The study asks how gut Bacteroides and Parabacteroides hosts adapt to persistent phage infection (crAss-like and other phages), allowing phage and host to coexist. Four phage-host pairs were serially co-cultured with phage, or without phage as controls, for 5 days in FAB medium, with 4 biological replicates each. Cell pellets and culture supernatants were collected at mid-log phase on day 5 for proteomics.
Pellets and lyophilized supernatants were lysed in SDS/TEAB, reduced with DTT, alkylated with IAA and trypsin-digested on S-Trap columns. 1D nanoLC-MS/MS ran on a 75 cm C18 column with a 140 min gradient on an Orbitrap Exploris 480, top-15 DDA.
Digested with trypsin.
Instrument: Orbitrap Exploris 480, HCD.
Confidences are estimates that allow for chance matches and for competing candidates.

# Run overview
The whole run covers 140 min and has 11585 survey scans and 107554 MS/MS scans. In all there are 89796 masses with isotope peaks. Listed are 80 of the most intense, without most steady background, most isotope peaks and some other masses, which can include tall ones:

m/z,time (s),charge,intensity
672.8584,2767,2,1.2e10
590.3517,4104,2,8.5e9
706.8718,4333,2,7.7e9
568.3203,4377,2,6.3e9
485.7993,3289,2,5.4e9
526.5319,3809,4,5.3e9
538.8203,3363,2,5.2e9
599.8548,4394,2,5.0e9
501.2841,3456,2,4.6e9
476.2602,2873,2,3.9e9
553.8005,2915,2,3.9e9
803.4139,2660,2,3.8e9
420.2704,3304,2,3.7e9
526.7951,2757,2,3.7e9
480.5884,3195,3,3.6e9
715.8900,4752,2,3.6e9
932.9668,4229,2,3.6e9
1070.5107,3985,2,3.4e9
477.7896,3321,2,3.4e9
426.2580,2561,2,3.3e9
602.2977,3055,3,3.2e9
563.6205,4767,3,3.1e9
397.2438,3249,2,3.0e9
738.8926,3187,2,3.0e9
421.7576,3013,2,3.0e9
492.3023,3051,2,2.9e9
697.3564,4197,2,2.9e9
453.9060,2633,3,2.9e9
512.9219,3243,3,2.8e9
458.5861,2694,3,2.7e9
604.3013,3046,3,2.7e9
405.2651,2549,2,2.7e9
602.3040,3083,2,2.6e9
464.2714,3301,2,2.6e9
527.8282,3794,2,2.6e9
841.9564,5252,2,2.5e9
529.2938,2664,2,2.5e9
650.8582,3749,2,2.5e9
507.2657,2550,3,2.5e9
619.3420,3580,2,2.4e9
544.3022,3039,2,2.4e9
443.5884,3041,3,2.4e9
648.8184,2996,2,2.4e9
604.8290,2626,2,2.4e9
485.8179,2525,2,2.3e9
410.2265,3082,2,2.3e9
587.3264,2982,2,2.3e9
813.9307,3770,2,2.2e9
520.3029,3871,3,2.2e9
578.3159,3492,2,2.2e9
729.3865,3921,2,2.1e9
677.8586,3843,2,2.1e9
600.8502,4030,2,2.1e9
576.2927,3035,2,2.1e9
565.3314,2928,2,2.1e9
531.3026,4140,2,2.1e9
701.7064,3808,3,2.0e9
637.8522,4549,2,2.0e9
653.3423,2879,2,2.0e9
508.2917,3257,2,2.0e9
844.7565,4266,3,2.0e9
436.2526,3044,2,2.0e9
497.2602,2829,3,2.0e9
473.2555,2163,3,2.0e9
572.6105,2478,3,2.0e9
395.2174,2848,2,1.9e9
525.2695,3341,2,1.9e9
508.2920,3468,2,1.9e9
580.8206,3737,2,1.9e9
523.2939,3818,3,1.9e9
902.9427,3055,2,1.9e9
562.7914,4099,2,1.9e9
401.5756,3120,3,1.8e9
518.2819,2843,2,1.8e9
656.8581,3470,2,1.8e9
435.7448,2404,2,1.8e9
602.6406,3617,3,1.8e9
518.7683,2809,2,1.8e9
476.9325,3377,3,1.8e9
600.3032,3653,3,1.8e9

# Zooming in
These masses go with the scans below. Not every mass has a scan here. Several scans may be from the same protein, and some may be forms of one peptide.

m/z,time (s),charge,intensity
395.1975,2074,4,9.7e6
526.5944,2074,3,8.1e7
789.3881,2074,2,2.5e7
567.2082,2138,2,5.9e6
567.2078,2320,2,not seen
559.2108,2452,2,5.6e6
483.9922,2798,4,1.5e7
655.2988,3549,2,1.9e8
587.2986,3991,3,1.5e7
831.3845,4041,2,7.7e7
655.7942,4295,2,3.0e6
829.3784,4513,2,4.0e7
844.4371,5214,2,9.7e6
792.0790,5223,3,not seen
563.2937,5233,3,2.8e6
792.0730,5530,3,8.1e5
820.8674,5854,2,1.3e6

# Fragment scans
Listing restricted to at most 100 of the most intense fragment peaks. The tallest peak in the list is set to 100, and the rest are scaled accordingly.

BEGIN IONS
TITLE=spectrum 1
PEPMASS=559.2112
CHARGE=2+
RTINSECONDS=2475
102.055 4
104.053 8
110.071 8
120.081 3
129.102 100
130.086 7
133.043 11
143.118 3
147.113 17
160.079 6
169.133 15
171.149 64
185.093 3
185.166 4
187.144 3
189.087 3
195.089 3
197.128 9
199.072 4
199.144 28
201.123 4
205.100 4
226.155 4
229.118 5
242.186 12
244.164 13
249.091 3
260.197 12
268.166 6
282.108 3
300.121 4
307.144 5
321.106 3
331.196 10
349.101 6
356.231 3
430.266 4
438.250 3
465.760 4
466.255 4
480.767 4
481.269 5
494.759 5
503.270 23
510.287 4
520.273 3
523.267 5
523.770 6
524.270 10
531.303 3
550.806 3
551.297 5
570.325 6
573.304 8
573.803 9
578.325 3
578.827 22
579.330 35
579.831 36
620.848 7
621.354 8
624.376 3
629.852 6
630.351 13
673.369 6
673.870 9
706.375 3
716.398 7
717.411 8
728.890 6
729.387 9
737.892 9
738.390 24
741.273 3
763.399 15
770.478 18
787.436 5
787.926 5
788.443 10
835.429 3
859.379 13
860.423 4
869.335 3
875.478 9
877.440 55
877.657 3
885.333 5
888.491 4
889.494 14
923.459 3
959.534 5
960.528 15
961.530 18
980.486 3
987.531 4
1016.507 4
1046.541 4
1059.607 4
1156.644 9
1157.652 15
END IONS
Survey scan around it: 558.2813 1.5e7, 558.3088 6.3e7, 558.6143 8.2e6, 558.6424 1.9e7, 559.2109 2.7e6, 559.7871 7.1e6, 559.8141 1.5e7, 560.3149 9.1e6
Call: M[Oxidation]TGAGMMDC[Carbamidomethyl]K (confidence 85%) / something unlisted (confidence 15%)
Source protein: Elongation factor Ts (tsf, A0A3E4I2N3, Bacteroides intestinalis)
Assignments: 147.113 (y1); 307.144 (y2); 741.273 (y6); 869.335 (y8); 249.091 (b2); 129.102 (y1-H2O); 130.086 (y1-NH3); 185.093 (b2-CH4SO); 104.053 (Imm-M); 133.043 (Imm-C(cam))
Likely also present: LKNGFEVSPK, charge 2, m/z 559.81; its peaks: 242.186 (b2); 244.164 (y2); 331.196 (y3); 356.231 (b3); 430.266 (y4); 706.375 (y6); 763.399 (y7); 877.440 (y8)

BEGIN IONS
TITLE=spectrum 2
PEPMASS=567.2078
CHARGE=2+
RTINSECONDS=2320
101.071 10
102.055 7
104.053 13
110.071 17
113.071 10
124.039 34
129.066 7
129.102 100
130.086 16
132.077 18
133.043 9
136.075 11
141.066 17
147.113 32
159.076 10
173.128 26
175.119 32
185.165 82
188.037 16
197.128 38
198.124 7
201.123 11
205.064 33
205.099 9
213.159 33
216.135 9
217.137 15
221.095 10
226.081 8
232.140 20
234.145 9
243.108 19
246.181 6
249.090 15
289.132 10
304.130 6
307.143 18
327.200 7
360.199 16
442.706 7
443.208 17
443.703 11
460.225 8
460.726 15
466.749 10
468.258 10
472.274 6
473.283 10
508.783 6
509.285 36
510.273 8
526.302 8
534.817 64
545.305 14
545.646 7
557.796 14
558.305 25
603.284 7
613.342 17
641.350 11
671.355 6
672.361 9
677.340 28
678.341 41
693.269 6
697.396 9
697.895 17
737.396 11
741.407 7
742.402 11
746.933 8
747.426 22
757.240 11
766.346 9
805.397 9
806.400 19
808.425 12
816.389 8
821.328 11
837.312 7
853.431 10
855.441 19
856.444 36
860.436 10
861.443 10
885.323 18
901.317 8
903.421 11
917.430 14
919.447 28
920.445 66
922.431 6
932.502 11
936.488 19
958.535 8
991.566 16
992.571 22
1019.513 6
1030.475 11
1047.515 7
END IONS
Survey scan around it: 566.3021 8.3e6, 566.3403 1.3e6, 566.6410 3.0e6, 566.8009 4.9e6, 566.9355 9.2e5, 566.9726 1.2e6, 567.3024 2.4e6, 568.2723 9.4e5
Call: M[Oxidation]TGAGMM[Oxidation]DC[Carbamidomethyl]K (confidence 50%) / M[Oxidation]TGAGM[Oxidation]MDC[Carbamidomethyl]K (confidence 40%)
Localization is not certain.
Source protein: Elongation factor Ts (tsf, A0A3E4I2N3, Bacteroides intestinalis)
Assignments under the best match: 147.113 (y1); 307.143 (y2); 885.323 (y8); 249.090 (b2); 129.102 (y1-H2O); 130.086 (y1-NH3); 289.132 (y2-H2O); 693.269 (y6-CH4SO); 821.328 (y8-CH4SO); 221.095 (a2); 104.053 (Imm-M); 133.043 (Imm-C(cam))
Likely also present: LVNQGM[Oxidation]IQGR, charge 2, m/z 566.30; its peaks: 175.119 (y1); 213.159 (b2); 232.140 (y2); 327.200 (b3); 360.199 (y3); 473.283 (y4); 677.340 (y6); 805.397 (y7); 919.447 (y8)

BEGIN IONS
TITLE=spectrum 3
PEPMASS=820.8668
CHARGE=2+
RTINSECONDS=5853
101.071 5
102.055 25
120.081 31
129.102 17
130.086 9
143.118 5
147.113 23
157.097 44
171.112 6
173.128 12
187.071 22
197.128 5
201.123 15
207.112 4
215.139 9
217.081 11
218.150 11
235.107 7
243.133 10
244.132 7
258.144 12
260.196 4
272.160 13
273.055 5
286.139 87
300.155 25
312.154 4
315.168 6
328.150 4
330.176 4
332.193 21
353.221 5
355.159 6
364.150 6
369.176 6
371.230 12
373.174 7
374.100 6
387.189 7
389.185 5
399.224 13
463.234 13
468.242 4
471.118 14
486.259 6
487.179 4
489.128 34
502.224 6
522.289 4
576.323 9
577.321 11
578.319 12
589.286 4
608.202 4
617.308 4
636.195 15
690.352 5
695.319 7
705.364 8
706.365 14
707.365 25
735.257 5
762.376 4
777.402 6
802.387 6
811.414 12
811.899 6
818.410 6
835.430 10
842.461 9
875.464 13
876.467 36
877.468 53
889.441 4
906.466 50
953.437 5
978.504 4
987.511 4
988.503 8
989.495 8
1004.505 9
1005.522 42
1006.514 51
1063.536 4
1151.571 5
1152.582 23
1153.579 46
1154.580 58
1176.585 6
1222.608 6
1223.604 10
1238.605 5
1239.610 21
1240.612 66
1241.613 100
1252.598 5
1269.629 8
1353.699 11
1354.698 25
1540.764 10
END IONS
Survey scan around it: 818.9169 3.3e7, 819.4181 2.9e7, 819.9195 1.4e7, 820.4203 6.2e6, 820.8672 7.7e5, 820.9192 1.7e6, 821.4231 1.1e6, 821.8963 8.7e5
Call: C[Pyro-carbamidomethyl]ETDFVAQNADFIK (confidence 75%) / something unlisted (confidence 25%)
Source protein: Elongation factor Ts (tsf, A0A3E4I2N3, Bacteroides intestinalis), if the peptide is right
Assignments: 147.113 (y1); 260.196 (y2); 522.289 (y4); 707.365 (y6); 835.430 (y7); 906.466 (y8); 1005.522 (y9); 273.055 (b2); 374.100 (b3); 489.128 (b4); 636.195 (b5); 735.257 (b6); 129.102 (y1-H2O); 130.086 (y1-NH3); 690.352 (y6-NH3); 818.410 (y7-NH3); 889.441 (y8-NH3); 987.511 (y9-H2O); 988.503 (y9-NH3); 471.118 (b4-H2O); 608.202 (a5); 364.150 (int(TDF)); 101.071 (Imm-Q); 102.055 (Imm-E); 120.081 (Imm-F)

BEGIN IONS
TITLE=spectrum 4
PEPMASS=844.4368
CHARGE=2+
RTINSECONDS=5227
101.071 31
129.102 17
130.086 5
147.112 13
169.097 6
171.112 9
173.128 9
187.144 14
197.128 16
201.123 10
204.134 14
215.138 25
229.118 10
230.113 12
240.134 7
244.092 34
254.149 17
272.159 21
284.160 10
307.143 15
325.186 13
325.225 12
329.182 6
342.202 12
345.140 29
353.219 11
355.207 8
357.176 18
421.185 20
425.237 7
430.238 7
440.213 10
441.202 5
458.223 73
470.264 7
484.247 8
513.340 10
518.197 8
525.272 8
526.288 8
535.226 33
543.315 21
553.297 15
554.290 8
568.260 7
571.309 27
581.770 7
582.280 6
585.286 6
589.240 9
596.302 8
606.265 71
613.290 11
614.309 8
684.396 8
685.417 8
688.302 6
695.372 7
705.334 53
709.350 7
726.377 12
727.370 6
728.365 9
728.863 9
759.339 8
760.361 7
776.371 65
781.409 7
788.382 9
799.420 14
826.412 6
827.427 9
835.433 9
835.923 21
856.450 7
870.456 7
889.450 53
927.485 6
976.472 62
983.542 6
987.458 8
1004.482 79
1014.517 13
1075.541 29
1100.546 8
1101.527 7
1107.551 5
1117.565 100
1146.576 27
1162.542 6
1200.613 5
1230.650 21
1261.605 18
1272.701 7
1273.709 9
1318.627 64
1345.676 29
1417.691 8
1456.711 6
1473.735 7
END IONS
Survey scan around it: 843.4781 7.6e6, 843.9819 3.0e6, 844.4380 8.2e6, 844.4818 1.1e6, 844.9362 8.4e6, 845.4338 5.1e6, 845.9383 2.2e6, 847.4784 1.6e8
Call: LTQDILDLAVANNC[Carbamidomethyl]K (confidence 99%)
Source protein: Elongation factor Ts (tsf, A0A3E4I2N3, Bacteroides intestinalis)
Assignments: 147.112 (y1); 307.143 (y2); 421.185 (y3); 535.226 (y4); 606.265 (y5); 705.334 (y6); 776.371 (y7); 889.450 (y8); 1004.482 (y9); 1117.565 (y10); 1230.650 (y11); 1345.676 (y12); 1473.735 (y13); 215.138 (b2); 458.223 (b4); 571.309 (b5); 684.396 (b6); 799.420 (b7); 983.542 (b9); 129.102 (y1-H2O); 130.086 (y1-NH3); 518.197 (y4-NH3); 589.240 (y5-NH3); 688.302 (y6-NH3); 759.339 (y7-NH3); 987.458 (y9-NH3); 1100.546 (y10-NH3); 1456.711 (y13-NH3); 728.365 (y13-H2O 2+); 728.863 (y13-NH3 2+); 197.128 (b2-H2O); 325.186 (b3-H2O); 440.213 (b4-H2O); 553.297 (b5-H2O); 781.409 (b7-H2O); 187.144 (a2); 543.315 (a5); 835.433 (precursor-H2O 2+); 835.923 (precursor-NH3 2+); 201.123 (int(DI-CO)); 229.118 (int(DI)); 230.113 (int(TQ)); 244.092 (int(QD)); 342.202 (int(DIL)); 345.140 (int(TQD)); 357.176 (int(QDI)); 470.264 (int(QDIL)); 101.071 (Imm-Q)
Likely also present: IGTVGDAVSYIEEHAK, charge 2, m/z 844.93; its peaks: 171.112 (b2); 272.159 (b3); 355.207 (y3); 484.247 (y4); 613.290 (y5); 614.309 (b7); 726.377 (y6); 976.472 (y8); 1075.541 (y9); 1146.576 (y10); 1261.605 (y11); 1318.627 (y12); 1417.691 (y13)

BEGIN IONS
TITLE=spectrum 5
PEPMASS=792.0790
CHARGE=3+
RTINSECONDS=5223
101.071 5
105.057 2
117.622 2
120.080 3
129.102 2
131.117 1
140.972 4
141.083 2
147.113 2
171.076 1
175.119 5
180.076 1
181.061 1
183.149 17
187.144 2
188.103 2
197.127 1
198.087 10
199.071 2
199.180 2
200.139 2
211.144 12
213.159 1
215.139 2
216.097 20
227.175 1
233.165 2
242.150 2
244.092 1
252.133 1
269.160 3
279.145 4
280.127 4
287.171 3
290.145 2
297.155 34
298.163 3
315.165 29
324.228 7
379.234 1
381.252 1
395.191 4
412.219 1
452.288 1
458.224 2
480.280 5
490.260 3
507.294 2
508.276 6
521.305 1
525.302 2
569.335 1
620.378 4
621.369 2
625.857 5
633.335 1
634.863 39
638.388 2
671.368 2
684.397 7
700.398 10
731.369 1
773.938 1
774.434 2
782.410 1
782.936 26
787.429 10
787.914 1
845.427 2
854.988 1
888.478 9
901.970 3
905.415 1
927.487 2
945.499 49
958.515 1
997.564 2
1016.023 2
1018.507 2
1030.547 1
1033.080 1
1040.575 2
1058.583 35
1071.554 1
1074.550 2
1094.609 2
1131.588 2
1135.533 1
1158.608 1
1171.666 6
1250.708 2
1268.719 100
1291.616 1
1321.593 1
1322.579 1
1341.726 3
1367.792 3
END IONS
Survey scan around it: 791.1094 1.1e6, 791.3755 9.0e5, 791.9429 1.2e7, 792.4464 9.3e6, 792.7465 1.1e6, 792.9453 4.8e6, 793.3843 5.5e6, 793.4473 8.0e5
Call: LTQDILDLAVANNC[Carbamidomethyl]KTLDEVK picked at isotope +1 (confidence 55%) / LTQDILDLAVANKC[Carbamidomethyl]NTLDEVK picked at isotope +1 (confidence 35%)
More than one peptide fits the precursor and some of the fragments.
Source protein: Elongation factor Ts (tsf, A0A3E4I2N3, Bacteroides intestinalis), if the peptide is right
Assignments under the best match: 147.113 (y1); 731.369 (y13 2+); 787.914 (y14 2+); 845.427 (y15 2+); 901.970 (y16 2+); 958.515 (y17 2+); 1016.023 (y18 2+); 215.139 (b2); 458.224 (b4); 684.397 (b6); 129.102 (y1-H2O); 197.127 (b2-H2O); 187.144 (a2); 101.071 (Imm-Q)

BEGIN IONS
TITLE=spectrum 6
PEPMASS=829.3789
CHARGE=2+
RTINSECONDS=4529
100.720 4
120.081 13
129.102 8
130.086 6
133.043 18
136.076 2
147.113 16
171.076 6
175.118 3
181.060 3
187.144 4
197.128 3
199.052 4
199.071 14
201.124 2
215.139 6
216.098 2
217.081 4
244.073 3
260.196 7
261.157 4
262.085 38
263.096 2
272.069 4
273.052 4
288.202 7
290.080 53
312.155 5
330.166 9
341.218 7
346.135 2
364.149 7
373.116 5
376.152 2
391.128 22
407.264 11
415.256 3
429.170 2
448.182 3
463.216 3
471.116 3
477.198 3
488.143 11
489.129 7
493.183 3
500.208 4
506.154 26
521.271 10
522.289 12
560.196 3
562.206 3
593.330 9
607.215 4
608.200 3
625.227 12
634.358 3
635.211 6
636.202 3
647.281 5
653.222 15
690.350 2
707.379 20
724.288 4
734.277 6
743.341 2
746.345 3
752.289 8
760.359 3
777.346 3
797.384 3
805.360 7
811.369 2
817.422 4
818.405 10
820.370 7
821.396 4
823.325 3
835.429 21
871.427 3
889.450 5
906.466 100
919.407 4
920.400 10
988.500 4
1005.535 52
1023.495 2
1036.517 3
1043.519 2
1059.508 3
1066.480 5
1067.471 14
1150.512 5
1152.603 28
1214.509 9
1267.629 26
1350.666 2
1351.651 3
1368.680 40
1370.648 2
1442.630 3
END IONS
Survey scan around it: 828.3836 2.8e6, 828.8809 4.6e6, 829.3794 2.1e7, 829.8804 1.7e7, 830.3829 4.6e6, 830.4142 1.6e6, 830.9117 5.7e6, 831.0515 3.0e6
Call: C[Carbamidomethyl]ETDFVAQNADFIK (confidence 99%)
Source protein: Elongation factor Ts (tsf, A0A3E4I2N3, Bacteroides intestinalis)
Assignments: 147.113 (y1); 260.196 (y2); 407.264 (y3); 522.289 (y4); 593.330 (y5); 835.429 (y7); 906.466 (y8); 1005.535 (y9); 1152.603 (y10); 1267.629 (y11); 1368.680 (y12); 290.080 (b2); 391.128 (b3); 506.154 (b4); 653.222 (b5); 752.289 (b6); 823.325 (b7); 129.102 (y1-H2O); 130.086 (y1-NH3); 690.350 (y6-NH3); 817.422 (y7-H2O); 818.405 (y7-NH3); 988.500 (y9-NH3); 1350.666 (y12-H2O); 1351.651 (y12-NH3); 272.069 (b2-H2O); 373.116 (b3-H2O); 488.143 (b4-H2O); 635.211 (b5-H2O); 734.277 (b6-H2O); 133.043 (a1); 262.085 (a2); 625.227 (a5); 820.370 (precursor-H2O 2+); 199.071 (int(TD-H2O)); 217.081 (int(TD)); 261.157 (int(FI)); 364.149 (int(TDF)); 429.170 (int(QNAD)); 448.182 (int(NADF)); 463.216 (int(TDFV)); 120.081 (Imm-F)

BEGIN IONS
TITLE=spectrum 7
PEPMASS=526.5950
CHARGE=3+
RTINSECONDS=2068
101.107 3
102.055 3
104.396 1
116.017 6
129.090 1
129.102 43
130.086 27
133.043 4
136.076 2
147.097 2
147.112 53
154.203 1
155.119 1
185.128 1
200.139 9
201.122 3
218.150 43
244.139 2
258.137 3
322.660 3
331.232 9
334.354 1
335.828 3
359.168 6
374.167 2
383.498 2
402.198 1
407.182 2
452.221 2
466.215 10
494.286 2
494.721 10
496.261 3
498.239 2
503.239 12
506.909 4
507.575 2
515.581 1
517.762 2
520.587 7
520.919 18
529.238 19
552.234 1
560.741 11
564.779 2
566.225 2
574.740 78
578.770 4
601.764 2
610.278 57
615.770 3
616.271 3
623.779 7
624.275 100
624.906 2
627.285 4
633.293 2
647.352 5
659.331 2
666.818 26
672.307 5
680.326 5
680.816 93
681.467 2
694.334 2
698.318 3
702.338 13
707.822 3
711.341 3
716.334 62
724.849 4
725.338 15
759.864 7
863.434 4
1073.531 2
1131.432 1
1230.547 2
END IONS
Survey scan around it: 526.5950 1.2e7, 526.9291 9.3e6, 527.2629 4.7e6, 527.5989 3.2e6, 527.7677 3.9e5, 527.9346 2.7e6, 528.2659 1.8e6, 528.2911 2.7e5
Call: RSDREASEGC[Carbamidomethyl]VLAK (confidence 98%)
Source protein: Elongation factor Ts (tsf, A0A3E4I2N3, Bacteroides intestinalis)
Assignments: 147.112 (y1); 218.150 (y2); 331.232 (y3); 647.352 (y6); 863.434 (y8); 711.341 (y13 2+); 244.139 (b2); 359.168 (b3); 258.137 (b4 2+); 322.660 (b5 2+); 466.215 (b8 2+); 494.721 (b9 2+); 574.740 (b10 2+); 624.275 (b11 2+); 680.816 (b12 2+); 716.334 (b13 2+); 129.102 (y1-H2O); 130.086 (y1-NH3); 200.139 (y2-H2O); 201.122 (y2-NH3); 702.338 (y13-H2O 2+); 498.239 (b4-NH3); 627.285 (b5-NH3); 698.318 (b6-NH3); 566.225 (b10-NH3 2+); 672.307 (b12-NH3 2+); 707.822 (b13-NH3 2+); 520.587 (precursor-H2O 3+); 520.919 (precursor-NH3 3+); 185.128 (int(LA)); 101.107 (Imm-K); 102.055 (Imm-E); 133.043 (Imm-C(cam))

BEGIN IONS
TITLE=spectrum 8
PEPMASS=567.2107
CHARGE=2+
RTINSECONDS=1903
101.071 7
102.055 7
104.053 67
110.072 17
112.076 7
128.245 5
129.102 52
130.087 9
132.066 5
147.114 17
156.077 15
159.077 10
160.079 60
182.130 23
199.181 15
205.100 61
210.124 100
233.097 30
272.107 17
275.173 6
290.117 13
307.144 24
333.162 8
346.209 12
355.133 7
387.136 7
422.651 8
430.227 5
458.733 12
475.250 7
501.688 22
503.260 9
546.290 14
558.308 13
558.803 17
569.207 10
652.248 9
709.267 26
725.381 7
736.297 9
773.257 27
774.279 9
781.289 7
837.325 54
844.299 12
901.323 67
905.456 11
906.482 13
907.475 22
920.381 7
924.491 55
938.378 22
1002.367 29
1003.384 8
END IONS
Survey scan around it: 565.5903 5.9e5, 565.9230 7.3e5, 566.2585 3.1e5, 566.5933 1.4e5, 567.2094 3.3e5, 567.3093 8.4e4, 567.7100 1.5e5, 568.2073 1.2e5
Call: MTGAGM[Oxidation]M[Oxidation]DC[Carbamidomethyl]K (confidence 99%)
Source protein: Elongation factor Ts (tsf, A0A3E4I2N3, Bacteroides intestinalis)
Assignments: 147.114 (y1); 307.144 (y2); 569.207 (y4); 773.257 (y6); 387.136 (y6 2+); 844.299 (y7); 422.651 (y7 2+); 901.323 (y8); 1002.367 (y9); 501.688 (y9 2+); 233.097 (b2); 290.117 (b3); 129.102 (y1-H2O); 130.087 (y1-NH3); 652.248 (y5-CH4SO); 709.267 (y6-CH4SO); 355.133 (y6-CH4SO 2+); 837.325 (y8-CH4SO); 938.378 (y9-CH4SO); 272.107 (b3-H2O); 205.100 (a2); 104.053 (Imm-M)

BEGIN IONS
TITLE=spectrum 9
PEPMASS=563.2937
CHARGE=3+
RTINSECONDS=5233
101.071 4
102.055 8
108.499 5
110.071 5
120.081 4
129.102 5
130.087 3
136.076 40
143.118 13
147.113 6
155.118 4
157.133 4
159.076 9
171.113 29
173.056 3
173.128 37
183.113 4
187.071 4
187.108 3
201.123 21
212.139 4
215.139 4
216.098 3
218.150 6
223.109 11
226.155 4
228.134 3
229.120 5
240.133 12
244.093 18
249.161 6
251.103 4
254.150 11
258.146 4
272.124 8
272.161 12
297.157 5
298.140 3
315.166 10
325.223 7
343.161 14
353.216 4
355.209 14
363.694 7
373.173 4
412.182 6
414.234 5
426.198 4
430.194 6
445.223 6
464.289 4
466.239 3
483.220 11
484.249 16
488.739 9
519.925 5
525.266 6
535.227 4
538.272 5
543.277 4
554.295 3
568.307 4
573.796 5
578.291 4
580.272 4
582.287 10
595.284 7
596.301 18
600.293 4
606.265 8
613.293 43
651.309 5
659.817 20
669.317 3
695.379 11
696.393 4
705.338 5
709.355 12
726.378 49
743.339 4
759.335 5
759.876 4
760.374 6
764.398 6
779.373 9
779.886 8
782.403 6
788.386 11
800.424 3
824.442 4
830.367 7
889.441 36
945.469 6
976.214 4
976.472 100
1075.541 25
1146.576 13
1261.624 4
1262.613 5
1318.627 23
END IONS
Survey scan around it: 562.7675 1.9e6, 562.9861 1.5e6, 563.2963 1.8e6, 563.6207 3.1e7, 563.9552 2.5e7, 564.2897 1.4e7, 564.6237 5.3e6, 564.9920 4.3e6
The same neutral mass as scan 4, at another charge and at about the same time. The peaks in common include scan 4's b2, y1, y4, y5, y6 and y8.
Call: LTQDILDLAVANNC[Carbamidomethyl]K (confidence 90%)
Source protein: Elongation factor Ts (tsf, A0A3E4I2N3, Bacteroides intestinalis)
Assignments: 147.113 (y1); 535.227 (y4); 606.265 (y5); 705.338 (y6); 889.441 (y8); 445.223 (y8 2+); 215.139 (b2); 129.102 (y1-H2O); 130.087 (y1-NH3); 759.335 (y7-NH3); 779.373 (y14-NH3 2+); 782.403 (b7-NH3); 101.071 (Imm-Q)
Likely also present: IGTVGDAVSYIEEHAK, charge 3, m/z 563.62; its peaks: 171.113 (b2); 218.150 (y2); 272.161 (b3); 355.209 (y3); 484.249 (y4); 543.277 (b6); 613.293 (y5); 726.378 (y6); 976.472 (y8); 1075.541 (y9); 1146.576 (y10); 1318.627 (y12)

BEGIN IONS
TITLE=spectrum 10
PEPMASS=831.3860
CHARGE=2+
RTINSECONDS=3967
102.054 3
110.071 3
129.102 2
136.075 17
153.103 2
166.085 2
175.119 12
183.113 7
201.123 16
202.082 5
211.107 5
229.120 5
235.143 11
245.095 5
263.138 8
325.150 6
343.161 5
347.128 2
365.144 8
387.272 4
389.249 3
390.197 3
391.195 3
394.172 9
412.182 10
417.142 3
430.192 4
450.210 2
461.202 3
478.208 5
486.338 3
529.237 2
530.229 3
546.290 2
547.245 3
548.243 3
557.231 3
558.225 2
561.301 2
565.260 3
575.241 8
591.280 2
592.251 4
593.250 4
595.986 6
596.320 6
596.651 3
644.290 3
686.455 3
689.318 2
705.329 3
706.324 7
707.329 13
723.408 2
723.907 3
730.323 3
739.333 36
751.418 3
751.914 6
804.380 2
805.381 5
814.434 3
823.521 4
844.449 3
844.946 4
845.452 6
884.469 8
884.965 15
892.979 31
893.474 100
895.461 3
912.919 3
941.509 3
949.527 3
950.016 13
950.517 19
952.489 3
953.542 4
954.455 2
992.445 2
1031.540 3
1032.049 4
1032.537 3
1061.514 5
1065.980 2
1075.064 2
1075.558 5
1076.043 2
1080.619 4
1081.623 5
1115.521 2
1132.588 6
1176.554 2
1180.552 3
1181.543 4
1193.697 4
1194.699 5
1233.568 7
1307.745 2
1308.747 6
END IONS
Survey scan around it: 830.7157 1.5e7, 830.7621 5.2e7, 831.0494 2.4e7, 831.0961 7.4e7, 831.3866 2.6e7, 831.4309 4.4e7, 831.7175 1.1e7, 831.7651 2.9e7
Call: ALPM[Oxidation]GN[Deamidated]GTVQDAVTDR (confidence 70%) / something unlisted (confidence 30%)
Source protein: Elongation factor Ts (tsf, A0A3E4I2N3, Bacteroides intestinalis), if the peptide is right
Assignments: 175.119 (y1); 391.195 (y3); 561.301 (y5); 804.380 (y7); 1061.514 (y10); 1176.554 (y11); 1233.568 (y12); 739.333 (y14 2+); 707.329 (y14-CH4SO 2+); 730.323 (y14-H2O 2+)

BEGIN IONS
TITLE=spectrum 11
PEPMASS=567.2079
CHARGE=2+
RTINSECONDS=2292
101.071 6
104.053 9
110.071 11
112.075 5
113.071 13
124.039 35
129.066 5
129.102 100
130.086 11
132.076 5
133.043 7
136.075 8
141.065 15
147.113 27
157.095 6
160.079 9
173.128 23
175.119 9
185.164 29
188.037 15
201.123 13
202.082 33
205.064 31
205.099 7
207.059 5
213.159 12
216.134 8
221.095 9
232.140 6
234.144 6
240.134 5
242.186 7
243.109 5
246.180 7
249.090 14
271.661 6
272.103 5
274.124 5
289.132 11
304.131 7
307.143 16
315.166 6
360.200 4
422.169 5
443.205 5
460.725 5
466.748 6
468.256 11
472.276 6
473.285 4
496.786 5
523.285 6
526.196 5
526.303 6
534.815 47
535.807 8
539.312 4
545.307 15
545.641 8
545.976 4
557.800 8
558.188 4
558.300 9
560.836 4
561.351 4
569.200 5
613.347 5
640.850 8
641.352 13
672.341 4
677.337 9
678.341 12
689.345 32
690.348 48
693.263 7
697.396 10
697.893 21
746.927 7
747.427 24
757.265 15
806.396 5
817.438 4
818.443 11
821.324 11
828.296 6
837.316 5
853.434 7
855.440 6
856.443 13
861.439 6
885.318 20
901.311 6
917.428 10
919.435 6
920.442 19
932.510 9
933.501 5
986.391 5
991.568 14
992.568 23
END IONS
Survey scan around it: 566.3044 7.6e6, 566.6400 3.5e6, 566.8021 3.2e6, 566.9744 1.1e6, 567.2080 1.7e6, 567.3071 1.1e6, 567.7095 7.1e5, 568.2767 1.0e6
Same precursor as scan 8, but 6 min later. A modification may sit on another residue here, which would move the fragments between the two sites. The peaks in common include that scan's y1, y2 and y4.
Call: M[Oxidation]TGAGMM[Oxidation]DC[Carbamidomethyl]K (confidence 75%) / M[Oxidation]TGAGM[Oxidation]MDC[Carbamidomethyl]K (confidence 15%)
Localization is not certain.
Source protein: Elongation factor Ts (tsf, A0A3E4I2N3, Bacteroides intestinalis)
Assignments under the best match: 147.113 (y1); 307.143 (y2); 422.169 (y3); 569.200 (y4); 757.265 (y6); 828.296 (y7); 885.318 (y8); 249.090 (b2); 129.102 (y1-H2O); 130.086 (y1-NH3); 289.132 (y2-H2O); 693.263 (y6-CH4SO); 821.324 (y8-CH4SO); 221.095 (a2); 104.053 (Imm-M); 133.043 (Imm-C(cam))

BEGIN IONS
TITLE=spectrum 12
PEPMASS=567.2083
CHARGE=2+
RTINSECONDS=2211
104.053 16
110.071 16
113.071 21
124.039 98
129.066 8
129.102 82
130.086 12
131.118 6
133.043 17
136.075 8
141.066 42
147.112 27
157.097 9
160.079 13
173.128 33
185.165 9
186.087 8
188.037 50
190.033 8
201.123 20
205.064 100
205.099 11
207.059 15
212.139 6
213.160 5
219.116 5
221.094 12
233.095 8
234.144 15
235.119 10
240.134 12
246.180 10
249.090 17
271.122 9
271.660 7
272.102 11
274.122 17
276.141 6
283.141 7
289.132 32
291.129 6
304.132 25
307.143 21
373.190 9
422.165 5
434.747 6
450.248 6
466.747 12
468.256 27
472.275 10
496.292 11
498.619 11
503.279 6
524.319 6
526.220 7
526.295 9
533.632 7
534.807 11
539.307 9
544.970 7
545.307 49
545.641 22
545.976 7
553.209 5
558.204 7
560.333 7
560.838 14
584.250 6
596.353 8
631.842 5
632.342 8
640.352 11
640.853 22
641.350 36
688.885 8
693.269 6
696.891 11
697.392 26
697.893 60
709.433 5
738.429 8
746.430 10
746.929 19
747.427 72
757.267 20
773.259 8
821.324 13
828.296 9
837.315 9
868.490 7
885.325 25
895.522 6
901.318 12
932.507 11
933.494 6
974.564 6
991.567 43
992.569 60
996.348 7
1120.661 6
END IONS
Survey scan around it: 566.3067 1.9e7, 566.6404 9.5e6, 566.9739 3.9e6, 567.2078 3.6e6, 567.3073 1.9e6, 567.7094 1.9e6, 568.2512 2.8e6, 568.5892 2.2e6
Compared with scan 1, the neutral mass is about 15.99 Da heavier. Shared peaks include that scan's b2, y1 and y2. Shifted by that mass: that scan's y6 to 757.267, y8 to 885.325.
Call: M[Oxidation]TGAGM[Oxidation]MDC[Carbamidomethyl]K (confidence 80%) / M[Oxidation]TGAGMM[Oxidation]DC[Carbamidomethyl]K (confidence 5%)
Localization is not certain.
Source protein: Elongation factor Ts (tsf, A0A3E4I2N3, Bacteroides intestinalis)
Assignments under the best match: 147.112 (y1); 307.143 (y2); 422.165 (y3); 553.209 (y4); 757.267 (y6); 828.296 (y7); 885.325 (y8); 249.090 (b2); 129.102 (y1-H2O); 130.086 (y1-NH3); 289.132 (y2-H2O); 693.269 (y6-CH4SO); 821.324 (y8-CH4SO); 221.094 (a2); 558.204 (precursor-H2O 2+); 104.053 (Imm-M); 133.043 (Imm-C(cam))
Likely also present: GM[Oxidation]VLC[Carbamidomethyl]KPGQIKPHSK, charge 3, m/z 565.97; its peaks: 205.064 (b2); 234.144 (y2); 304.132 (b3); 468.256 (y4); 596.353 (y5); 709.433 (y6); 991.567 (y9)

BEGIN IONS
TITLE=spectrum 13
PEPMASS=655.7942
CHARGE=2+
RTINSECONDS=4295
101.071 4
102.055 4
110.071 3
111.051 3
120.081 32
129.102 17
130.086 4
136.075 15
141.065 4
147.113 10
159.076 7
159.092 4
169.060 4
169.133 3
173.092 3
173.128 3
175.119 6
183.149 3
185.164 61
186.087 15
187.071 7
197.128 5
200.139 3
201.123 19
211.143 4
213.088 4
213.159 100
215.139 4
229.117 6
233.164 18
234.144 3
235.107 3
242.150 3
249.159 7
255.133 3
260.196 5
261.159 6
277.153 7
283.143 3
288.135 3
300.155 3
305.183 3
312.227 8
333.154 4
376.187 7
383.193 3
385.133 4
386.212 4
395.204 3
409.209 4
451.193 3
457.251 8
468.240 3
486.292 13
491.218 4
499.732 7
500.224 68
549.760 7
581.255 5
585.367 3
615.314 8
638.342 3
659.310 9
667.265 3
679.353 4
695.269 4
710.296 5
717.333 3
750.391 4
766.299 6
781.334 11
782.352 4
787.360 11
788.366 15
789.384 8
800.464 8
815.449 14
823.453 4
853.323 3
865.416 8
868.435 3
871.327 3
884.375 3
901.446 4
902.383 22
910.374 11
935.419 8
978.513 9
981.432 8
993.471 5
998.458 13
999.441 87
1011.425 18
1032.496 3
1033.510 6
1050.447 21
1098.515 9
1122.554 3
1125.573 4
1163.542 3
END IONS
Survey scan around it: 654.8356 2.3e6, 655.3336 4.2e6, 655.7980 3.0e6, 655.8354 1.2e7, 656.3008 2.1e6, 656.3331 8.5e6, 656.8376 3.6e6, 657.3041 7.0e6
Call: N[Deamidated]ALTEAEGDFDK (confidence 85%) / something unlisted (confidence 15%)
Source protein: Elongation factor Ts (tsf, A0A3E4I2N3, Bacteroides intestinalis)
Assignments: 147.113 (y1); 409.209 (y3); 581.255 (y5); 710.296 (y6); 781.334 (y7); 910.374 (y8); 1011.425 (y9); 187.071 (b2); 300.155 (b3); 129.102 (y1-H2O); 130.086 (y1-NH3); 169.060 (b2-H2O); 383.193 (b4-H2O); 159.076 (a2); 102.055 (Imm-E); 120.081 (Imm-F)

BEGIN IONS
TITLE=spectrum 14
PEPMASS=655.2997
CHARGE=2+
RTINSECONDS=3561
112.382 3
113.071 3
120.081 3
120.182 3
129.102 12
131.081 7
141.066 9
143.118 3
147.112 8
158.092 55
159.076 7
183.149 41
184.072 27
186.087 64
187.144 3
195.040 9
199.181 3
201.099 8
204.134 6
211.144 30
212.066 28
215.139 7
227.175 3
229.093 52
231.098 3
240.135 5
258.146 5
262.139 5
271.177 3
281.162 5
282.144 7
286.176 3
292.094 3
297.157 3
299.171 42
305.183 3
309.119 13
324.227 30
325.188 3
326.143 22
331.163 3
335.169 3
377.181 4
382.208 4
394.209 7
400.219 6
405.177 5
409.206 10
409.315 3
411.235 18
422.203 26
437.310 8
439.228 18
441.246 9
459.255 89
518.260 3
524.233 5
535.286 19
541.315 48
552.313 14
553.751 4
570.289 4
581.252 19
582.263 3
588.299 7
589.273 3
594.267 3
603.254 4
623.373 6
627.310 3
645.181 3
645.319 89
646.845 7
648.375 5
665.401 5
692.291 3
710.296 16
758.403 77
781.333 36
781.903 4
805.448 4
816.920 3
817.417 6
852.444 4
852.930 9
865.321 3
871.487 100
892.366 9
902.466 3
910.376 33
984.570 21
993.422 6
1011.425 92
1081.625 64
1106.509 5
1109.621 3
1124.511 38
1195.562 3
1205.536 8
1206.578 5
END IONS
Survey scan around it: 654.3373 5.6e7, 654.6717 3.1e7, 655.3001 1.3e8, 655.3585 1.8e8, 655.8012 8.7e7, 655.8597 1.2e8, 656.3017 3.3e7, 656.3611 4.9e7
Relative to scan 13, this peptide measures about 0.99 Da lighter. Recurring here: scan 13's y1, y3, y5, y6, y7, y8 and y9. Moved by the same mass: scan 13's b2 to 186.087, b3 to 299.171.
Call: NALTEAEGDFDK (confidence 99%)
Source protein: Elongation factor Ts (tsf, A0A3E4I2N3, Bacteroides intestinalis)
Assignments: 147.112 (y1); 262.139 (y2); 409.206 (y3); 524.233 (y4); 581.252 (y5); 710.296 (y6); 781.333 (y7); 910.376 (y8); 1011.425 (y9); 1124.511 (y10); 186.087 (b2); 299.171 (b3); 400.219 (b4); 129.102 (y1-H2O); 692.291 (y6-H2O); 892.366 (y8-H2O); 993.422 (y9-H2O); 553.751 (y10-H2O 2+); 589.273 (y11-H2O 2+); 281.162 (b3-H2O); 282.144 (b3-NH3); 382.208 (b4-H2O); 158.092 (a2); 271.177 (a3); 286.176 (int(ALT)); 120.081 (Imm-F)

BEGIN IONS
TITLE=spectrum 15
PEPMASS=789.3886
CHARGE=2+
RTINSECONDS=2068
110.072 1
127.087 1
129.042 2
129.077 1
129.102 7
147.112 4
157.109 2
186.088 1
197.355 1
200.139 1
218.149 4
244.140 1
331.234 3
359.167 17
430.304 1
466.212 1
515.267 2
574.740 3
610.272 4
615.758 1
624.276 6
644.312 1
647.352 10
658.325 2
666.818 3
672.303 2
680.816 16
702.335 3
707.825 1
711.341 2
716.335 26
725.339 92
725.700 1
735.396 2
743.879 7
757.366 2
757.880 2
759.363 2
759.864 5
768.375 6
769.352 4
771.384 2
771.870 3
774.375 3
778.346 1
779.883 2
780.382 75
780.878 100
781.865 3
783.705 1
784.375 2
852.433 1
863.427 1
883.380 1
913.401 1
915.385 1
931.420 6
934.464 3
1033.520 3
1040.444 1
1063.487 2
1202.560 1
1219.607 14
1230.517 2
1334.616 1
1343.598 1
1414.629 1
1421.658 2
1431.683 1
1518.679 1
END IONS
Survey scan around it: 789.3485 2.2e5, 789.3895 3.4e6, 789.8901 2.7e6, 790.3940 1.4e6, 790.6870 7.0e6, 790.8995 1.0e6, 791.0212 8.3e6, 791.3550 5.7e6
The same neutral mass as scan 7, in a different charge state and at about the same time. The peaks in common include scan 7's b12 2+, b13 2+, y1, y2, y3, y6, y8 and y13 2+.
Call: RSDREASEGC[Carbamidomethyl]VLAK (confidence 99%)
Source protein: Elongation factor Ts (tsf, A0A3E4I2N3, Bacteroides intestinalis)
Assignments: 147.112 (y1); 218.149 (y2); 331.234 (y3); 430.304 (y4); 647.352 (y6); 863.427 (y8); 934.464 (y9); 1219.607 (y11); 1421.658 (y13); 711.341 (y13 2+); 244.140 (b2); 359.167 (b3); 515.267 (b4); 644.312 (b5); 931.420 (b8); 466.212 (b8 2+); 574.740 (b10 2+); 624.276 (b11 2+); 680.816 (b12 2+); 716.335 (b13 2+); 129.102 (y1-H2O); 200.139 (y2-H2O); 759.363 (y7-NH3); 702.335 (y13-H2O 2+); 784.375 (b7-H2O); 913.401 (b8-H2O); 1230.517 (b11-NH3); 615.758 (b11-NH3 2+); 1343.598 (b12-NH3); 672.303 (b12-NH3 2+); 1414.629 (b13-NH3); 707.825 (b13-NH3 2+); 780.382 (precursor-H2O 2+); 780.878 (precursor-NH3 2+)

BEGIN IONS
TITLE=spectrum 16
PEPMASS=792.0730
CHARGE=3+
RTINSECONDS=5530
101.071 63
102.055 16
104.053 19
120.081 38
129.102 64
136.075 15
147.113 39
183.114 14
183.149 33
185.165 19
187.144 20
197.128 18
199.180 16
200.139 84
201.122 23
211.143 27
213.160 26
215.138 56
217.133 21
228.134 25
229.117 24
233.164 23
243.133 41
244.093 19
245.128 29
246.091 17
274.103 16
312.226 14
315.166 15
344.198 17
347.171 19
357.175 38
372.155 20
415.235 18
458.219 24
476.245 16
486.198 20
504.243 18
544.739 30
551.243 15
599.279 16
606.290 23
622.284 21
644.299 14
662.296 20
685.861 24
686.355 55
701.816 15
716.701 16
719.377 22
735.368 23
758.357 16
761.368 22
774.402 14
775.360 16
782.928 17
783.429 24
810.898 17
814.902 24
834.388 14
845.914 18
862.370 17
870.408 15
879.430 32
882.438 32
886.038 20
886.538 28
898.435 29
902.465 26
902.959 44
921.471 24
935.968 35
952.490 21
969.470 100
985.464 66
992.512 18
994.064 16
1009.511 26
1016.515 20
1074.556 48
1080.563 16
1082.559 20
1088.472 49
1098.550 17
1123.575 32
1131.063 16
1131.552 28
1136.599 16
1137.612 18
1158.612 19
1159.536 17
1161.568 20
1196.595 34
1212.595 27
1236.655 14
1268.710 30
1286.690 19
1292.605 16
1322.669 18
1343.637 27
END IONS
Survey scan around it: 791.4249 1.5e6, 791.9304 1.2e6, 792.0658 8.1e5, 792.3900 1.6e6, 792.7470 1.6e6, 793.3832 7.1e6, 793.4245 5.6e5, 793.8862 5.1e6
Relative to scan 9, the neutral mass is about 686.34 Da heavier. Shared peaks include scan 9's b2 and y1. Moved by the same mass: scan 9's y5 to 1292.605 (y11 here).
Call: LTQDILDLAVANN[Deamidated]C[Carbamidomethyl]KTLDEVK (confidence 50%) / LTQDILDLAVAN[Deamidated]NC[Carbamidomethyl]KTLDEVK (confidence 30%) / something unlisted (confidence 20%)
Localization is not certain.
Source protein: Elongation factor Ts (tsf, A0A3E4I2N3, Bacteroides intestinalis)
Assignments under the best match: 147.113 (y1); 992.512 (y8); 1292.605 (y11); 845.914 (y15 2+); 902.465 (y16 2+); 1016.515 (y18 2+); 1080.563 (y19 2+); 1131.063 (y20 2+); 215.138 (b2); 458.219 (b4); 129.102 (y1-H2O); 197.128 (b2-H2O); 1136.599 (b11-NH3); 187.144 (a2); 101.071 (Imm-Q); 102.055 (Imm-E); 902.959 (y16 2+ iso1); 1137.612 (b11-NH3 iso1)

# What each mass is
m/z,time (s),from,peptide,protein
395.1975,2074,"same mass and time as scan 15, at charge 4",RSDREASEGC[Carbamidomethyl]VLAK,tsf
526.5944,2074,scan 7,RSDREASEGC[Carbamidomethyl]VLAK,tsf
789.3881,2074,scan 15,RSDREASEGC[Carbamidomethyl]VLAK,tsf
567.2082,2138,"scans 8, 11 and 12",MTGAGM[Oxidation]M[Oxidation]DC[Carbamidomethyl]K,tsf
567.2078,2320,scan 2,M[Oxidation]TGAGMM[Oxidation]DC[Carbamidomethyl]K (site uncertain),tsf
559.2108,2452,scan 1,M[Oxidation]TGAGMMDC[Carbamidomethyl]K,tsf
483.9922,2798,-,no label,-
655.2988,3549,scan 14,NALTEAEGDFDK,tsf
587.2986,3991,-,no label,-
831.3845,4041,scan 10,ALPM[Oxidation]GN[Deamidated]GTVQDAVTDR (uncertain),"tsf, if the peptide is right"
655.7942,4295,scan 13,N[Deamidated]ALTEAEGDFDK,tsf
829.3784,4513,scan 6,C[Carbamidomethyl]ETDFVAQNADFIK,tsf
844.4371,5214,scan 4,LTQDILDLAVANNC[Carbamidomethyl]K,tsf
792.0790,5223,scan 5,LTQDILDLAVANNC[Carbamidomethyl]KTLDEVK picked at isotope +1 (uncertain),"tsf, if the peptide is right"
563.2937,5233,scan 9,LTQDILDLAVANNC[Carbamidomethyl]K,tsf
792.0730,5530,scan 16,LTQDILDLAVANN[Deamidated]C[Carbamidomethyl]KTLDEVK (site uncertain),tsf
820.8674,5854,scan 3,C[Pyro-carbamidomethyl]ETDFVAQNADFIK (uncertain),"tsf, if the peptide is right"

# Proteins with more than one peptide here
- Scans 1, 2, 4, 6, 7, 8, 9, 11, 12, 13, 14, 15 and 16: 6 peptides of Elongation factor Ts (tsf, A0A3E4I2N3, Bacteroides intestinalis). These scans cover residues 14-35, 51-64 and 77-111 of its 330 residues. Scans 3, 5 and 10 may belong here too.